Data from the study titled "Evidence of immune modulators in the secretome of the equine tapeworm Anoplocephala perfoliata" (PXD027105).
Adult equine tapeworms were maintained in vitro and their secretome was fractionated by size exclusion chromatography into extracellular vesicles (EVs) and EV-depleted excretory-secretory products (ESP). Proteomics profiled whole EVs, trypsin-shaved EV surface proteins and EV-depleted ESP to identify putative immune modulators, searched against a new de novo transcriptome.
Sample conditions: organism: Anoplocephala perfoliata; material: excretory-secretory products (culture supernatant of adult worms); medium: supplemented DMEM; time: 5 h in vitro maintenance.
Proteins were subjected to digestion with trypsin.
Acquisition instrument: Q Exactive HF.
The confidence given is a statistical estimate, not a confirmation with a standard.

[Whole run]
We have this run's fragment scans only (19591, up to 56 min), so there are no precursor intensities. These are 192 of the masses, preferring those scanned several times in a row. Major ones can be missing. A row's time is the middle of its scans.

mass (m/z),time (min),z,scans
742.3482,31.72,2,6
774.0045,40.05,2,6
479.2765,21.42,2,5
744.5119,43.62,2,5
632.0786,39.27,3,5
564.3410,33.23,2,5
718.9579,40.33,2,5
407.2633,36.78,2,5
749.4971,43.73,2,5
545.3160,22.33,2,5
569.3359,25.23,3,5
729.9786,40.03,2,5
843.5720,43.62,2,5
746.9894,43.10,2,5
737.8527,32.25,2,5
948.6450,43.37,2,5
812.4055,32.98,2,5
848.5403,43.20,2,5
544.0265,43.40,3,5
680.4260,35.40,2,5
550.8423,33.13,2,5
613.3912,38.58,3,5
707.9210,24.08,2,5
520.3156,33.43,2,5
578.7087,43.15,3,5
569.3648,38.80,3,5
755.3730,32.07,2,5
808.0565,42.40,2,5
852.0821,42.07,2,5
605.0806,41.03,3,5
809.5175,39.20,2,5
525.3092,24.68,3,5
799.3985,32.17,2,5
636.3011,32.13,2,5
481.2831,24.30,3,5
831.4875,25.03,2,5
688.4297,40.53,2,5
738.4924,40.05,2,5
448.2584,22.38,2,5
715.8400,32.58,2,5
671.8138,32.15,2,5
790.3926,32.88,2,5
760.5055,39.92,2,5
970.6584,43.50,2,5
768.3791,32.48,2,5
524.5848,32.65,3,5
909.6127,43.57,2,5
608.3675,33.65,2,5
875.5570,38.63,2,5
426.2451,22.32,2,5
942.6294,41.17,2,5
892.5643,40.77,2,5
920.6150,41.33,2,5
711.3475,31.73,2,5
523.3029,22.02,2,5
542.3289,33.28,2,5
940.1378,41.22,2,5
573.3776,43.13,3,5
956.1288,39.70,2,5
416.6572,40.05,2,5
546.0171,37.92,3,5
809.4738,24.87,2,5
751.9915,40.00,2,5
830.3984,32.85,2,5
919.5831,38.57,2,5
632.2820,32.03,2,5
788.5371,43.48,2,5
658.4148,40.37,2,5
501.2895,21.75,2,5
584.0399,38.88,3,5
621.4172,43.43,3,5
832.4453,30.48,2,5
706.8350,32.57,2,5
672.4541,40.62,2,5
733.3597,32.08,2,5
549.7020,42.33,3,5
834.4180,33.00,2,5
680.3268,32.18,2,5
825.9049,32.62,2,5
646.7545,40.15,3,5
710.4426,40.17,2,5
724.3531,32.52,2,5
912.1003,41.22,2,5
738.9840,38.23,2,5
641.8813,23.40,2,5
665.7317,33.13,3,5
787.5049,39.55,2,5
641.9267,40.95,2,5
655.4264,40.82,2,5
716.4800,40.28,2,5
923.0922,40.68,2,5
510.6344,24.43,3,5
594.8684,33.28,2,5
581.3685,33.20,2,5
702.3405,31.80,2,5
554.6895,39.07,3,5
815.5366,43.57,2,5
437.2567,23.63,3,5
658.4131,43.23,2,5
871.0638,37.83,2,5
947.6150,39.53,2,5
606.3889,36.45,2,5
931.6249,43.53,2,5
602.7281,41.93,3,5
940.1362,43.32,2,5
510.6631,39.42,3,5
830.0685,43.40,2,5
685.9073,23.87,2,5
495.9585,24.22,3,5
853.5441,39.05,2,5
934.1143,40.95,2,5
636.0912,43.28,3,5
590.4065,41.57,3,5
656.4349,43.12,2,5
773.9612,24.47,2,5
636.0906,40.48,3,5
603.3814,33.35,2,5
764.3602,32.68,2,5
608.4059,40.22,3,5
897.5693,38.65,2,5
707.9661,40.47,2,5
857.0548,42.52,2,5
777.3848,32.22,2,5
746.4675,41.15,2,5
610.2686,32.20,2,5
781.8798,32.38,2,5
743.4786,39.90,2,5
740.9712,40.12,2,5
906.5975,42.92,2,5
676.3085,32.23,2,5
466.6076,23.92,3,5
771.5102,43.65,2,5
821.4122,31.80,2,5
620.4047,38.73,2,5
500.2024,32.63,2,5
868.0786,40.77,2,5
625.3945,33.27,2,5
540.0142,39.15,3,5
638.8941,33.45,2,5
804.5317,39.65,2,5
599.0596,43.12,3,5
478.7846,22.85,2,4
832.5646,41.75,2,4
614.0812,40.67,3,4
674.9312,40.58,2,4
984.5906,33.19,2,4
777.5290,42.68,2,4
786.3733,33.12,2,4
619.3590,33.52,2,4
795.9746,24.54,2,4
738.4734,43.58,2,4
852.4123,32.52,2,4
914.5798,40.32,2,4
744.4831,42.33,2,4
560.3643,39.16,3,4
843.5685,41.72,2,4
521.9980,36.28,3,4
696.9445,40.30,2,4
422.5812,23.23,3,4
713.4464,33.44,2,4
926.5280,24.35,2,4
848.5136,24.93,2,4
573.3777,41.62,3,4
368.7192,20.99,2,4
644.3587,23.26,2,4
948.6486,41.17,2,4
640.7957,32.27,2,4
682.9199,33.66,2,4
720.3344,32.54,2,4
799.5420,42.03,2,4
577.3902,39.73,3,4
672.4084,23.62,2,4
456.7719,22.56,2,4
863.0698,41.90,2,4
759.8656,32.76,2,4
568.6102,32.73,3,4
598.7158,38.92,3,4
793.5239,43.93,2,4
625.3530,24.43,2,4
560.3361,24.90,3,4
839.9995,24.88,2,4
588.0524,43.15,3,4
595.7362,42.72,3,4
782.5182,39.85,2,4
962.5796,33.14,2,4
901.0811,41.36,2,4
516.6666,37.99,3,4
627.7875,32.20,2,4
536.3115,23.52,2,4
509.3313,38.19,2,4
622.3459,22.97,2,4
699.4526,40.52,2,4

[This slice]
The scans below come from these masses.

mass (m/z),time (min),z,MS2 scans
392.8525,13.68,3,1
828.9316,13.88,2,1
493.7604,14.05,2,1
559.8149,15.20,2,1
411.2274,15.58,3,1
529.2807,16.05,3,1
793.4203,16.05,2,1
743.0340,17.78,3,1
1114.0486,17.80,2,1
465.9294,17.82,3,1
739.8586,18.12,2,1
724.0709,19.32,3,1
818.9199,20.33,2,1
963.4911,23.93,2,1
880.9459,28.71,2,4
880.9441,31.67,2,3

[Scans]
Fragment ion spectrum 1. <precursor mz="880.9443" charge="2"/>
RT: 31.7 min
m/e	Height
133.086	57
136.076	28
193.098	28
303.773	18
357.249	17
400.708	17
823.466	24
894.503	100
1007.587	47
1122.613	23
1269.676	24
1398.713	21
Peptide call: AAGYEFDIAFTSVLTR [high, 90%]
Ion assignments:
- 136.076: imm(Y)
- 823.466: y7
- 894.503: y8
- 1007.587: y9
- 1122.613: y10
- 1269.676: y11
- 1398.713: y12

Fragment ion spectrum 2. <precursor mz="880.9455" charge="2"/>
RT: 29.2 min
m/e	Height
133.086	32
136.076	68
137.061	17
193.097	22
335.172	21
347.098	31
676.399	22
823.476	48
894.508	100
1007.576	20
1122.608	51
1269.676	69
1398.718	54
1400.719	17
Same precursor as scan 1, but 2 min earlier. Recurring here: scan 1's y7, y8, y9, y10, y11 and y12.
Peptide call: AAGYEFDIAFTSVLTR [high, 90%]
Ion assignments:
- 136.076: imm(Y)
- 676.399: y6
- 823.476: y7
- 894.508: y8
- 1007.576: y9
- 1122.608: y10
- 1269.676: y11
- 1398.718: y12

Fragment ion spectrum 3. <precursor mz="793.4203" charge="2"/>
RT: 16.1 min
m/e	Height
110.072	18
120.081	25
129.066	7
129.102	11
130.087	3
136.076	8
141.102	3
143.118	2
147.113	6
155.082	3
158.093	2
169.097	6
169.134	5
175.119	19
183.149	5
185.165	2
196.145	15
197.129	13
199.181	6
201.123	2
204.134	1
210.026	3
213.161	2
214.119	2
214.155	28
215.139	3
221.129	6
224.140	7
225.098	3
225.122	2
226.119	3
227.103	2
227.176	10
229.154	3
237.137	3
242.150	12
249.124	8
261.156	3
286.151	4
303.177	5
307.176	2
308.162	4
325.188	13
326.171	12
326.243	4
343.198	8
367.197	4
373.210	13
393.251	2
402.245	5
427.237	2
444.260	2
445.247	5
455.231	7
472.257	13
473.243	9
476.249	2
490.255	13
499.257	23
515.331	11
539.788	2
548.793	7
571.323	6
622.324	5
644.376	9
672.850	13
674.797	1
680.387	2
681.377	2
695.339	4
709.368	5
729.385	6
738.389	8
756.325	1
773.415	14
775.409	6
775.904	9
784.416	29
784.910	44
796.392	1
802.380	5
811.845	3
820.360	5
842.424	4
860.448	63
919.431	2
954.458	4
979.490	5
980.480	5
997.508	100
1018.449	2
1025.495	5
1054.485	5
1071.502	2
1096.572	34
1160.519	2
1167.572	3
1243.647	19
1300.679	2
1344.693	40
Peptide call: QITFVHSEELVQR [very high, 99%]
Ion assignments:
- 110.072: imm(H)
- 120.081: imm(F)
- 158.093: y1-NH3
- 175.119: y1
- 185.165: internal-LV-CO
- 197.129: internal-IT-H2O
- 213.161: internal-LV
- 214.155: a2
- 215.139: internal-IT
- 221.129: internal-TF-CO
- 224.140: b2-H2O
- 225.098: internal-HS
- 225.122: b2-NH3
- 237.137: internal-VH
- 242.150: b2
- 249.124: internal-TF
- 286.151: y2-NH3
- 303.177: y2
- 325.188: b3-H2O
- 326.171: b3-NH3
- 343.198: b3
- 402.245: y3
- 472.257: b4-H2O
- 473.243: b4-NH3
- 490.255: y8-H2O 2+
- 499.257: y8 2+
- 515.331: y4
- 539.788: y9-H2O 2+
- 548.793: y9 2+
- 571.323: b5-H2O
- 622.324: y10 2+
- 644.376: y5
- 672.850: y11 2+
- 709.368: b6-NH3
- 729.385: y12 2+
- 773.415: y6
- 784.416: p-H2O 2+
- 784.910: p-NH3 2+
- 796.392: b7-NH3
- 860.448: y7
- 979.490: y8-H2O
- 980.480: y8-NH3
- 997.508: y8
- 1054.485: b9-NH3
- 1071.502: b9
- 1096.572: y9
- 1167.572: b10-NH3
- 1243.647: y10
- 1344.693: y11

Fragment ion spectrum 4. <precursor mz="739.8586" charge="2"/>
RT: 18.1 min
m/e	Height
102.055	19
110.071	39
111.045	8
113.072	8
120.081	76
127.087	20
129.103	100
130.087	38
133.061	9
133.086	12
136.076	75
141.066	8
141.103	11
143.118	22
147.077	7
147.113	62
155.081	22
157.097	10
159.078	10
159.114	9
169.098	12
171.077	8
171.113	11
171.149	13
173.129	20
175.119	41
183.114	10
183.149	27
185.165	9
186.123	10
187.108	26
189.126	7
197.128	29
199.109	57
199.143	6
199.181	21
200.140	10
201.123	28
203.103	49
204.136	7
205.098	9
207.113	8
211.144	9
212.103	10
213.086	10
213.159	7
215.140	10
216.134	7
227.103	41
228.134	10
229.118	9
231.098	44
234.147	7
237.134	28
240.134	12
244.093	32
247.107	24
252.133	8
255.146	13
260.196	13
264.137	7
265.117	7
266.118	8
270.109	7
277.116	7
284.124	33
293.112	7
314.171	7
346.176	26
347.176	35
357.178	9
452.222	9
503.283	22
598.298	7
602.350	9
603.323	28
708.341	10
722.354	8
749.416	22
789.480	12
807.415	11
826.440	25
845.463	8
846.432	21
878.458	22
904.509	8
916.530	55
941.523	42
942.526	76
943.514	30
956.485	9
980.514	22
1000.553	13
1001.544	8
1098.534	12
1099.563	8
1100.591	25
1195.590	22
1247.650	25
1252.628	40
Peptide call: PEGPGYEFVNEIK [very high, 99%]
Ion assignments:
- 102.055: imm(E)
- 120.081: imm(F)
- 129.103: y1-H2O
- 130.087: y1-NH3
- 136.076: imm(Y)
- 147.113: y1
- 199.109: a2
- 212.103: internal-GPG
- 227.103: b2
- 260.196: y2
- 266.118: b3-H2O
- 284.124: b3
- 357.178: internal-NEI
- 503.283: y4
- 598.298: y10 2+
- 602.350: y5
- 749.416: y6
- 878.458: y7
- 1098.534: y9
- 1195.590: y10
- 1252.628: y11

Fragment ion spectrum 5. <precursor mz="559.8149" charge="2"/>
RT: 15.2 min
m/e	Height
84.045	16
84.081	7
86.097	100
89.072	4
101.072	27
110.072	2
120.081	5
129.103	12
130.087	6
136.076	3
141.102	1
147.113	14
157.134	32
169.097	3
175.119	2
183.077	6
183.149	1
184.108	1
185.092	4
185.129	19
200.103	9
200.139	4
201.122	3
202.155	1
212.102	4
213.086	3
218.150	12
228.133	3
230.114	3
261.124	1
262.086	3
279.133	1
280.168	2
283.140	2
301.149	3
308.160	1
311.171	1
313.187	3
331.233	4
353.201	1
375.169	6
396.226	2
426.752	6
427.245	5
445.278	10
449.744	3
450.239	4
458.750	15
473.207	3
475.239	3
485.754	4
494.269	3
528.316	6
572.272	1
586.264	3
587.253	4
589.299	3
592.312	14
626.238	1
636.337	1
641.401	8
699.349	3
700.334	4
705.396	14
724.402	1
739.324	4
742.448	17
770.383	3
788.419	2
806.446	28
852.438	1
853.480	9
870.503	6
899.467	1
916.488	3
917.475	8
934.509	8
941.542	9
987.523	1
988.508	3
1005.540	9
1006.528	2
Peptide call: IAQTLM(+15.99)NLAK [very high, 99%]
Ion assignments:
- 84.045: imm(Q-NH3)
- 84.081: imm(K-NH3)
- 86.097: imm(L/I)
- 101.072: imm(Q)
- 129.103: y1-H2O
- 130.087: y1-NH3
- 147.113: y1
- 157.134: a2
- 185.129: b2
- 200.103: internal-AQ
- 200.139: y2-H2O
- 201.122: y2-NH3
- 212.102: internal-QT-H2O
- 218.150: y2
- 228.133: internal-NL
- 230.114: internal-QT
- 262.086: internal-M(+15.99)N
- 283.140: internal-AQT-H2O
- 301.149: internal-AQT
- 313.187: b3
- 331.233: y3
- 353.201: y6 2+
- 375.169: internal-LM(+15.99)N
- 396.226: b4-H2O
- 445.278: y4
- 458.750: y8-H2O 2+
- 494.269: y9-H2O 2+
- 528.316: y5-CH4SO
- 592.312: y5
- 641.401: y6-CH4SO
- 705.396: y6
- 724.402: b7-CH4SO
- 742.448: y7-CH4SO
- 770.383: b7-H2O
- 806.446: y7
- 870.503: y8-CH4SO
- 916.488: y8-H2O
- 917.475: y8-NH3
- 934.509: y8
- 941.542: y9-CH4SO
- 987.523: y9-H2O
- 988.508: y9-NH3
- 1005.540: y9

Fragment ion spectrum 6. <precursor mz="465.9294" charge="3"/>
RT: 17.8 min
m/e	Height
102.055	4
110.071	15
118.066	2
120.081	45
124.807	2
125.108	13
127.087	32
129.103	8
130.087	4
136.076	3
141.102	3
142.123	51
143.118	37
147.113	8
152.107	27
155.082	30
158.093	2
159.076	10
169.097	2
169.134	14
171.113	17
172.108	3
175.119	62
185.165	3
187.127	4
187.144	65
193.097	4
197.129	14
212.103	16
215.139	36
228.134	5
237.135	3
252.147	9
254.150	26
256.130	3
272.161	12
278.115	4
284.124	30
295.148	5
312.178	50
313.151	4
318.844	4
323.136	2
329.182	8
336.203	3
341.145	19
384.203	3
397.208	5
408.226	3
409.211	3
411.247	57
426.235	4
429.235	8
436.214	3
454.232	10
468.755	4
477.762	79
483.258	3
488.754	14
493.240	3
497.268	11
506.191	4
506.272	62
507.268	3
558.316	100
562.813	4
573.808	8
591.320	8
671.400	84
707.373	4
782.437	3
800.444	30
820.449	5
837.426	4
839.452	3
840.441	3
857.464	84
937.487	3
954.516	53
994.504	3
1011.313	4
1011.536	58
Peptide call: LTGLGPGELFVHR [very high, 99%]
Ion assignments:
- 102.055: imm(E)
- 110.071: imm(H)
- 120.081: imm(F)
- 127.087: internal-GP-CO
- 143.118: internal-GL-CO
- 155.082: internal-GP
- 158.093: y1-NH3
- 159.076: internal-TG
- 171.113: internal-GL
- 175.119: y1
- 187.144: a2
- 197.129: b2-H2O
- 212.103: internal-GPG
- 215.139: b2
- 228.134: internal-GLG
- 237.135: internal-VH
- 254.150: b3-H2O
- 272.161: b3
- 284.124: internal-PGE
- 295.148: y2-NH3
- 312.178: y2
- 329.182: internal-TGLG
- 336.203: y5 2+
- 341.145: internal-GPGE
- 384.203: internal-FVH
- 397.208: internal-PGEL
- 411.247: y3
- 429.235: y7 2+
- 468.755: y8-H2O 2+
- 477.762: y8 2+
- 497.268: y9-H2O 2+
- 506.272: y9 2+
- 558.316: y4
- 562.813: y10 2+
- 591.320: y11 2+
- 671.400: y5
- 707.373: b8-H2O
- 782.437: y6-H2O
- 800.444: y6
- 820.449: b9-H2O
- 839.452: y7-H2O
- 840.441: y7-NH3
- 857.464: y7
- 937.487: y8-NH3
- 954.516: y8
- 994.504: y9-NH3
- 1011.536: y9

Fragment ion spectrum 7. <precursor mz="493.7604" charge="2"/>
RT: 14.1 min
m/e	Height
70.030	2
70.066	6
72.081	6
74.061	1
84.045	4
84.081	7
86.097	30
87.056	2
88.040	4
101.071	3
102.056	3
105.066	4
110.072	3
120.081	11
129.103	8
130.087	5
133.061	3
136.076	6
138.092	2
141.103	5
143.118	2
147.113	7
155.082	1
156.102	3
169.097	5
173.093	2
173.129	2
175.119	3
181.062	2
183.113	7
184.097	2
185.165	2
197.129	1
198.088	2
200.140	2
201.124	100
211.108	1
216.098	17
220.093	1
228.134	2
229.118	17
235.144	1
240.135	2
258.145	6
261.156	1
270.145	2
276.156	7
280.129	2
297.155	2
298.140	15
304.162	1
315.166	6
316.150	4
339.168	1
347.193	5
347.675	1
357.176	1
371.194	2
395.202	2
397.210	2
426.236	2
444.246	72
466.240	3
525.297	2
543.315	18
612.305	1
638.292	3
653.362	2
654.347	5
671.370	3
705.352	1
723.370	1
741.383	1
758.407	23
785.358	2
Peptide call: DLSQVPAEK [very high, 99%]
Ion assignments:
- 70.066: imm(P)
- 72.081: imm(V)
- 84.045: imm(E-H2O)
- 84.081: imm(K-NH3)
- 86.097: imm(L/I)
- 88.040: a1
- 101.071: imm(Q)
- 102.056: imm(E)
- 129.103: y1-H2O
- 130.087: y1-NH3
- 141.103: internal-PA-CO
- 147.113: y1
- 169.097: internal-PA
- 197.129: internal-VP
- 198.088: internal-SQ-H2O
- 200.140: internal-QV-CO
- 201.124: a2
- 211.108: b2-H2O
- 216.098: internal-SQ
- 228.134: internal-QV
- 229.118: b2
- 258.145: y2-H2O
- 276.156: y2
- 297.155: internal-SQV-H2O
- 298.140: b3-H2O
- 315.166: internal-SQV
- 316.150: b3
- 347.193: y3
- 371.194: y7-NH3 2+
- 397.210: internal-VPAE
- 426.236: y4-H2O
- 444.246: y4
- 543.315: y5
- 653.362: y6-H2O
- 654.347: y6-NH3
- 671.370: y6
- 741.383: y7-NH3
- 758.407: y7

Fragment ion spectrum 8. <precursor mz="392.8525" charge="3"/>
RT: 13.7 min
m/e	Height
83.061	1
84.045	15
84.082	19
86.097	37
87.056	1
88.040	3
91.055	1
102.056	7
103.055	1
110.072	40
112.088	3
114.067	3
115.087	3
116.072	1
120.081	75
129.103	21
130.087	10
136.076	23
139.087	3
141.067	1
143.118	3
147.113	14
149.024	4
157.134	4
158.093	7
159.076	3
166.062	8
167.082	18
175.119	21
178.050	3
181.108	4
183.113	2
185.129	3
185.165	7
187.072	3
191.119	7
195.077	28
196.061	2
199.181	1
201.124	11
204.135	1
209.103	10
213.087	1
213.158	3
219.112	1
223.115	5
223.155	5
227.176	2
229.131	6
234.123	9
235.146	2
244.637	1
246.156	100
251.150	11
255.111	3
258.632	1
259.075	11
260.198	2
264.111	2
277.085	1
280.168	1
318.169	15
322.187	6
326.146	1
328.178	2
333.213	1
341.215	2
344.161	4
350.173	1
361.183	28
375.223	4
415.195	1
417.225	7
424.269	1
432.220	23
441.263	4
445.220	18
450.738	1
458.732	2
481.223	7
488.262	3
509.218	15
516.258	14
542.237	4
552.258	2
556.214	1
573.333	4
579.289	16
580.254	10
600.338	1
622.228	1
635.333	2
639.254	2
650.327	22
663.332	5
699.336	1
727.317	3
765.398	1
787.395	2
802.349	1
Peptide call: EM(+15.99)IHAFADAR [very high, 99%]
Ion assignments:
- 84.045: imm(E-H2O)
- 86.097: imm(L/I)
- 88.040: imm(D)
- 102.056: a1
- 110.072: imm(H)
- 112.088: imm(R-NH3)
- 120.081: imm(F)
- 158.093: y1-NH3
- 159.076: internal-AD-CO
- 175.119: y1
- 181.108: internal-HA-CO
- 187.072: internal-AD
- 191.119: internal-AF-CO
- 209.103: internal-HA
- 213.087: b2-CH4SO
- 219.112: internal-AF
- 223.155: internal-IH-CO
- 229.131: y2-NH3
- 246.156: y2
- 251.150: internal-IH
- 255.111: b4-H2O 2+
- 259.075: b2-H2O
- 277.085: b2
- 322.187: internal-IHA
- 344.161: y3-NH3
- 361.183: y3
- 415.195: y4-NH3
- 432.220: y4
- 450.738: y8 2+
- 509.218: b4-H2O
- 579.289: y5
- 580.254: b5-H2O
- 650.327: y6
- 727.317: b6-H2O

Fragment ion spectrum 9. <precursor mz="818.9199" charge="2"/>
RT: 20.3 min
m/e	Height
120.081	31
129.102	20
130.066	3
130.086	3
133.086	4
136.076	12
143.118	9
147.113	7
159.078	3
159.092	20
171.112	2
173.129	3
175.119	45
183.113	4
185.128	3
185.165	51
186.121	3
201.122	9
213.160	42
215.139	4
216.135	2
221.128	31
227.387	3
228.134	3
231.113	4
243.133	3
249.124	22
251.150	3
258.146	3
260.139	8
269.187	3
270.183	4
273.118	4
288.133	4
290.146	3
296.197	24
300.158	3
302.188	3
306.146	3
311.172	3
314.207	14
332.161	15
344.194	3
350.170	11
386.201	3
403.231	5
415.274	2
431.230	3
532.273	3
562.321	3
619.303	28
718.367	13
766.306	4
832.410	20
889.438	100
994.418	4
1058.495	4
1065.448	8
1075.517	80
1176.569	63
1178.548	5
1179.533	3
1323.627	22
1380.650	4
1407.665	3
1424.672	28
Peptide call: LVTFTWGNVSEIDR [very high, 99%]
Ion assignments:
- 120.081: imm(F)
- 159.092: imm(W)
- 173.129: internal-VT-CO
- 175.119: y1
- 183.113: internal-VT-H2O
- 185.165: a2
- 201.122: internal-VT
- 213.160: b2
- 215.139: internal-EI-CO
- 221.128: internal-TF-CO
- 231.113: internal-TF-H2O
- 243.133: internal-EI
- 249.124: internal-TF
- 260.139: internal-TW-CO
- 273.118: y2-NH3
- 288.133: internal-TW
- 290.146: y2
- 296.197: b3-H2O
- 314.207: b3
- 332.161: internal-TFT-H2O
- 350.170: internal-TFT
- 386.201: y3-NH3
- 403.231: y3
- 532.273: y4
- 562.321: b5
- 619.303: y5
- 718.367: y6
- 832.410: y7
- 889.438: y8
- 1058.495: y9-NH3
- 1075.517: y9
- 1176.569: y10
- 1323.627: y11
- 1407.665: y12-NH3
- 1424.672: y12

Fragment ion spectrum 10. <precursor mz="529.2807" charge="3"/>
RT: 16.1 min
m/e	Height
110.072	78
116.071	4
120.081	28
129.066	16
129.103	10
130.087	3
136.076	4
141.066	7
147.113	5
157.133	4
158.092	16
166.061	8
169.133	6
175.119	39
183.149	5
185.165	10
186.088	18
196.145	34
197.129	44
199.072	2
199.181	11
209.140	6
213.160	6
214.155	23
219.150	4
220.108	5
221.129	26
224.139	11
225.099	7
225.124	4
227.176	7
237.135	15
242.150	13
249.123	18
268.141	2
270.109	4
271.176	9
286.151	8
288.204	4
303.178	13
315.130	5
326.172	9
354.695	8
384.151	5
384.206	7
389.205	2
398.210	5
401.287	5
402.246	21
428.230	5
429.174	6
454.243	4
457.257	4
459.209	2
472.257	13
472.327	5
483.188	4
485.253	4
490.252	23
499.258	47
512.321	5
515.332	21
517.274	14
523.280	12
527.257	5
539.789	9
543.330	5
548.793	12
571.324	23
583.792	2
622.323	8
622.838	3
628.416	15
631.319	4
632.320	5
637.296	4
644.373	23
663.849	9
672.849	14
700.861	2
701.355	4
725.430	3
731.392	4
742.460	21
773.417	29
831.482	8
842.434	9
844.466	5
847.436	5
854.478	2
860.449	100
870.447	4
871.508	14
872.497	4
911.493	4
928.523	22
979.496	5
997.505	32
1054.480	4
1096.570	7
Same neutral mass as scan 3, in a different charge state and at about the same time. Shared peaks include scan 3's y6, y7, y8, y8 2+, y9, y9 2+, y10 2+ and y11 2+.
Peptide call: QITFVHSEELVQR [very high, 99%]
Ion assignments:
- 110.072: imm(H)
- 120.081: imm(F)
- 158.092: y1-NH3
- 175.119: y1
- 185.165: internal-LV-CO
- 209.140: internal-VH-CO
- 213.160: internal-LV
- 214.155: a2
- 221.129: internal-TF-CO
- 224.139: b2-H2O
- 225.099: internal-HS
- 225.124: b2-NH3
- 237.135: internal-VH
- 242.150: b2
- 249.123: internal-TF
- 286.151: y2-NH3
- 303.178: y2
- 326.172: b3-NH3
- 354.695: b6-H2O 2+
- 384.206: internal-FVH
- 398.210: b7-H2O 2+
- 402.246: y3
- 459.209: internal-SEEL
- 472.257: b4-H2O
- 483.188: internal-HSEE
- 485.253: internal-TFVH
- 490.252: y8-H2O 2+
- 499.258: y8 2+
- 515.332: y4
- 523.280: p-H2O 3+
- 527.257: b9-H2O 2+
- 539.789: y9-H2O 2+
- 548.793: y9 2+
- 571.324: b5-H2O
- 583.792: b10-H2O 2+
- 622.323: y10 2+
- 644.373: y5
- 663.849: y11-H2O 2+
- 672.849: y11 2+
- 773.417: y6
- 842.434: y7-H2O
- 860.449: y7
- 979.496: y8-H2O
- 997.505: y8
- 1054.480: b9-NH3
- 1096.570: y9

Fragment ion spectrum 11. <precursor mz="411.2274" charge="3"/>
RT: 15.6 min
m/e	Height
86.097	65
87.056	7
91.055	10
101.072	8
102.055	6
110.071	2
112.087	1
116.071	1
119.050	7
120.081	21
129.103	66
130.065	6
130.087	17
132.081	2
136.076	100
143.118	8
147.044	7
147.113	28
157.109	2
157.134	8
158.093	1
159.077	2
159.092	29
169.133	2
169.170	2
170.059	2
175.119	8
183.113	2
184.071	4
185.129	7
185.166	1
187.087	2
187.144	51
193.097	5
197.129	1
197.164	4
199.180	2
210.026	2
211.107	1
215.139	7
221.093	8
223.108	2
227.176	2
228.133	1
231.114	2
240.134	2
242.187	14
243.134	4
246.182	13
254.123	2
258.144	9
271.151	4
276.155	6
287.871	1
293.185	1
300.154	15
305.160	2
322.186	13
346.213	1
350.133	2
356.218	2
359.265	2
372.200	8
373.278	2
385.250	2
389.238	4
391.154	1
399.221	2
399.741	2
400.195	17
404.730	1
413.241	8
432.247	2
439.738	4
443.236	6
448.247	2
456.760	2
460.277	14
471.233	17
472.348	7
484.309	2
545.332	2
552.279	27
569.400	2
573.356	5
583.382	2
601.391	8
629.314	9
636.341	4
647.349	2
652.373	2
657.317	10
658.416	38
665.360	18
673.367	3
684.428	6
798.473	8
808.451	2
Peptide call: RNEAWIALEK via the M+2 peak [very high, 99%]
Ion assignments:
- 86.097: imm(L/I)
- 87.056: imm(N)
- 102.055: imm(E)
- 112.087: imm(R-NH3)
- 129.103: y1-H2O
- 130.087: y1-NH3
- 147.113: y1
- 159.092: imm(W)
- 254.123: b2-NH3
- 258.144: y2-H2O
- 271.151: b2
- 276.155: y2
- 372.200: a3
- 389.238: y3
- 400.195: b3
- 443.236: a4
- 460.277: y4
- 471.233: b4
- 573.356: y5
- 629.314: a5
- 657.317: b5

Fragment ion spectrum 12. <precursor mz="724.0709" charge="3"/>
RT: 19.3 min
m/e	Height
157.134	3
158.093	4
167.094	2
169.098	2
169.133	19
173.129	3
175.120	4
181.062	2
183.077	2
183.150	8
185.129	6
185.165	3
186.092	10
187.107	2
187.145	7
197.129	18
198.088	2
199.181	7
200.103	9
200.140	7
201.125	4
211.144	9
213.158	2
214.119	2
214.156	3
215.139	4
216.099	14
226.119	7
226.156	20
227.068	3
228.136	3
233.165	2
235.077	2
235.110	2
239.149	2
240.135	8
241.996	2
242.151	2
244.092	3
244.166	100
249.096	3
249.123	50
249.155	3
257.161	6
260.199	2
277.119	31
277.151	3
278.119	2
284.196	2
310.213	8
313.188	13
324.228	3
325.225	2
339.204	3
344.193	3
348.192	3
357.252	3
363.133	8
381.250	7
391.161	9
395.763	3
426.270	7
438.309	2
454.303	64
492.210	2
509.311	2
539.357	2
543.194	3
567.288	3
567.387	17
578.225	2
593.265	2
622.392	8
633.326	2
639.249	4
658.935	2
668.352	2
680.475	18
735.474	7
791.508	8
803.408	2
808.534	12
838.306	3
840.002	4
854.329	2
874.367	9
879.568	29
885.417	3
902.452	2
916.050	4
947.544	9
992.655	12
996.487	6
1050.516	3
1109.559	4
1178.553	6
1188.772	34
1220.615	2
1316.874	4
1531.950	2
Peptide call: FENTM(+15.99)SQKPVIAQLLPLPK [very high, 99%]
Ion assignments:
- 157.134: internal-IA-CO
- 169.133: internal-PV-CO
- 183.150: internal-LP-CO
- 185.129: internal-IA
- 185.165: internal-VI-CO
- 197.129: internal-PV
- 198.088: internal-NT-H2O
- 200.103: internal-AQ
- 211.144: internal-LP
- 213.158: internal-VI
- 214.156: internal-QL-CO
- 216.099: internal-NT
- 226.156: y2-H2O
- 235.077: internal-M(+15.99)S
- 242.151: internal-QL
- 244.092: internal-EN
- 244.166: y2
- 249.123: a2
- 257.161: internal-QK
- 277.119: b2
- 284.196: y5 2+
- 310.213: internal-PVI
- 313.188: internal-IAQ
- 324.228: internal-LLP
- 325.225: internal-KPV
- 344.193: internal-SQK
- 357.252: y3
- 363.133: internal-NTM(+15.99)
- 381.250: internal-PVIA
- 391.161: b3
- 426.270: internal-IAQL
- 438.309: internal-KPVI
- 454.303: y4
- 492.210: b4
- 509.311: internal-PVIAQ
- 567.387: y5
- 622.392: internal-PVIAQL
- 639.249: b5
- 658.935: y12 2+
- 680.475: y6
- 791.508: y7-NH3
- 808.534: y7
- 840.002: y15 2+
- 854.329: b7
- 879.568: y8
- 947.544: y17 2+
- 992.655: y9
- 1178.553: b10
- 1188.772: y11
- 1316.874: y12
- 1531.950: y14

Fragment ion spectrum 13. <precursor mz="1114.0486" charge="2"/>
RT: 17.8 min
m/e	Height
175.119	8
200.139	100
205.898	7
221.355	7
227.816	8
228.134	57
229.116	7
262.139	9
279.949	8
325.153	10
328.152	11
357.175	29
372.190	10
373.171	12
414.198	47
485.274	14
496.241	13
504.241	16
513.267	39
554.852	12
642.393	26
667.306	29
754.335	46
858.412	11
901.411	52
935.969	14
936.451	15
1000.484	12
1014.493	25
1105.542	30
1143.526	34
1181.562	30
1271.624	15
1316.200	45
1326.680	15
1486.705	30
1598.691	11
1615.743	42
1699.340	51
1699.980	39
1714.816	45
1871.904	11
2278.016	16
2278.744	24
Peptide call: NIEGVVESQKEIFSYNQDK [very high, 99%]
Ion assignments:
- 200.139: a2
- 228.134: b2
- 229.116: internal-VE
- 262.139: y2
- 357.175: b3
- 372.190: y3-H2O
- 373.171: y3-NH3
- 414.198: b4
- 485.274: a5
- 496.241: b5-NH3
- 504.241: y4
- 513.267: b5
- 667.306: y5
- 754.335: y6
- 901.411: y7
- 935.969: y16 2+
- 1000.484: y17 2+
- 1014.493: y8
- 1105.542: p-NH3 2+
- 1143.526: y9
- 1271.624: y10
- 1326.680: b12
- 1486.705: y12
- 1615.743: y13
- 1714.816: y14

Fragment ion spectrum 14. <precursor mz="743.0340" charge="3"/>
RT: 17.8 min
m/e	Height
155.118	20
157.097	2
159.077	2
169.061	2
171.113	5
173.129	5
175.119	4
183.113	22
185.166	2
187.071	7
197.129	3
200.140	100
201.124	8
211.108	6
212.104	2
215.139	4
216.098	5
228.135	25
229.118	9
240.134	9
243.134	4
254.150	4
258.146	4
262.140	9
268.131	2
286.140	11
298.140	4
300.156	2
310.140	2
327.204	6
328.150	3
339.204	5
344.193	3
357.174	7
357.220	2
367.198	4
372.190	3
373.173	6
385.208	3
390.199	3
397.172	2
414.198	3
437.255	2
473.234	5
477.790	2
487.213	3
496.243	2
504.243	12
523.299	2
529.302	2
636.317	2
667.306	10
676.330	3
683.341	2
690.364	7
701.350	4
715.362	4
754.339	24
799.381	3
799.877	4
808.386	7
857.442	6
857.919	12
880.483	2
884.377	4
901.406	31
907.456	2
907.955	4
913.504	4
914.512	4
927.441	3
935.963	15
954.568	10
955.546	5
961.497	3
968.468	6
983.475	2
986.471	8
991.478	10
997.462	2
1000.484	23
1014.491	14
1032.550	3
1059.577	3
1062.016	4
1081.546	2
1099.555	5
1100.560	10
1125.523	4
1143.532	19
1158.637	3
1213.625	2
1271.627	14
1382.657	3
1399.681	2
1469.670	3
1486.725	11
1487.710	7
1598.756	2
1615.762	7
The same neutral mass as scan 13, at another charge and at about the same time. The peaks in common include scan 13's y7, y8, y9, y10, y12, y13, y16 2+ and y17 2+.
Peptide call: NIEGVVESQKEIFSYNQDK [very high, 99%]
Ion assignments:
- 157.097: internal-GV
- 159.077: internal-EG-CO
- 169.061: internal-EG-H2O
- 187.071: internal-EG
- 200.140: a2
- 201.124: internal-VE-CO
- 211.108: b2-NH3
- 215.139: internal-IE-CO
- 216.098: internal-SQ
- 228.135: b2
- 229.118: internal-VE
- 240.134: internal-KE-H2O
- 243.134: internal-IE
- 258.146: internal-KE
- 262.140: y2
- 268.131: internal-EGV-H2O
- 286.140: internal-EGV
- 300.156: internal-IEG
- 344.193: internal-SQK
- 357.174: b3
- 372.190: y3-H2O
- 373.173: y3-NH3
- 385.208: internal-EGVV
- 390.199: y3
- 397.172: b4-NH3
- 414.198: b4
- 473.234: internal-ESQK
- 487.213: y4-NH3
- 496.243: b5-NH3
- 504.243: y4
- 636.317: y10 2+
- 667.306: y5
- 754.339: y6
- 799.381: y13-H2O 2+
- 799.877: y13-NH3 2+
- 808.386: y13 2+
- 857.919: y14 2+
- 884.377: y7-NH3
- 901.406: y7
- 907.456: y15 2+
- 907.955: y15 2+ isotope
- 935.963: y16 2+
- 983.475: b17 2+
- 991.478: y17-H2O 2+
- 997.462: y8-NH3
- 1000.484: y17 2+
- 1014.491: y8
- 1125.523: y9-H2O
- 1143.532: y9
- 1271.627: y10
- 1382.657: y11-NH3
- 1399.681: y11
- 1486.725: y12
- 1615.762: y13

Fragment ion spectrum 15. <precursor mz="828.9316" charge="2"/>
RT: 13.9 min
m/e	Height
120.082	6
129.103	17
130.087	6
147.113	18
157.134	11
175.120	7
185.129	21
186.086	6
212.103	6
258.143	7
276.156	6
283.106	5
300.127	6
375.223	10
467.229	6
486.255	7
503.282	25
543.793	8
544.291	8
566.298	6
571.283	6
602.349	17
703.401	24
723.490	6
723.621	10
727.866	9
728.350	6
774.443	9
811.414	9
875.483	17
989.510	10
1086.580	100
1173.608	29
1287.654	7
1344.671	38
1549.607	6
Peptide call: LAQGNSPNTATVQVEK [very high, 99%]
Ion assignments:
- 129.103: y1-H2O
- 130.087: y1-NH3
- 147.113: y1
- 157.134: a2
- 185.129: b2
- 186.086: internal-QG
- 212.103: internal-PN
- 258.143: y2-H2O
- 276.156: y2
- 375.223: y3
- 467.229: b5-NH3
- 486.255: y4-NH3
- 503.282: y4
- 543.793: y10 2+
- 544.291: y10 2+ isotope
- 571.283: b6
- 602.349: y5
- 703.401: y6
- 727.866: y14-H2O 2+
- 728.350: y14-NH3 2+
- 774.443: y7
- 875.483: y8
- 1086.580: y10
- 1173.608: y11
- 1287.654: y12
- 1344.671: y13

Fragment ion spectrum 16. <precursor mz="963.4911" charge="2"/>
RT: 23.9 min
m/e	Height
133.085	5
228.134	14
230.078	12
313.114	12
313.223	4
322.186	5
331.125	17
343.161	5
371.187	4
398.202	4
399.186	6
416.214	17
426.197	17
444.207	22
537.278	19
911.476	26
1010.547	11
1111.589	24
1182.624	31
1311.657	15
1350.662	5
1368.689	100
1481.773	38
Peptide call: TDGGLIGEATVNFISQFR via the M+1 peak [very high, 99%]
Ion assignments:
- 228.134: internal-GGL
- 230.078: internal-DGG
- 313.114: b4-H2O
- 322.186: y2
- 331.125: b4
- 343.161: internal-DGGL
- 416.214: a5
- 426.197: b5-H2O
- 444.207: b5
- 537.278: y4
- 911.476: y7
- 1010.547: y8
- 1111.589: y9
- 1182.624: y10
- 1311.657: y11
- 1368.689: y12
- 1481.773: y13

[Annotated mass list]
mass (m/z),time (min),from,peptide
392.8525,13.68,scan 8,EM(+15.99)IHAFADAR
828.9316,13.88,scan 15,LAQGNSPNTATVQVEK
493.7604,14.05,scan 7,DLSQVPAEK
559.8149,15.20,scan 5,IAQTLM(+15.99)NLAK
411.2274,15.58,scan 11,RNEAWIALEK via the M+2 peak
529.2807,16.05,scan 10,QITFVHSEELVQR
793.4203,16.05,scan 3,QITFVHSEELVQR
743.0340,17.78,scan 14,NIEGVVESQKEIFSYNQDK
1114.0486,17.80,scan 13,NIEGVVESQKEIFSYNQDK
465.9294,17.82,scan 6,LTGLGPGELFVHR
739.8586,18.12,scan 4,PEGPGYEFVNEIK
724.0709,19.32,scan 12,FENTM(+15.99)SQKPVIAQLLPLPK
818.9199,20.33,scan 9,LVTFTWGNVSEIDR
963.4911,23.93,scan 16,TDGGLIGEATVNFISQFR via the M+1 peak
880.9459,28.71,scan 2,AAGYEFDIAFTSVLTR
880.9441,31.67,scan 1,AAGYEFDIAFTSVLTR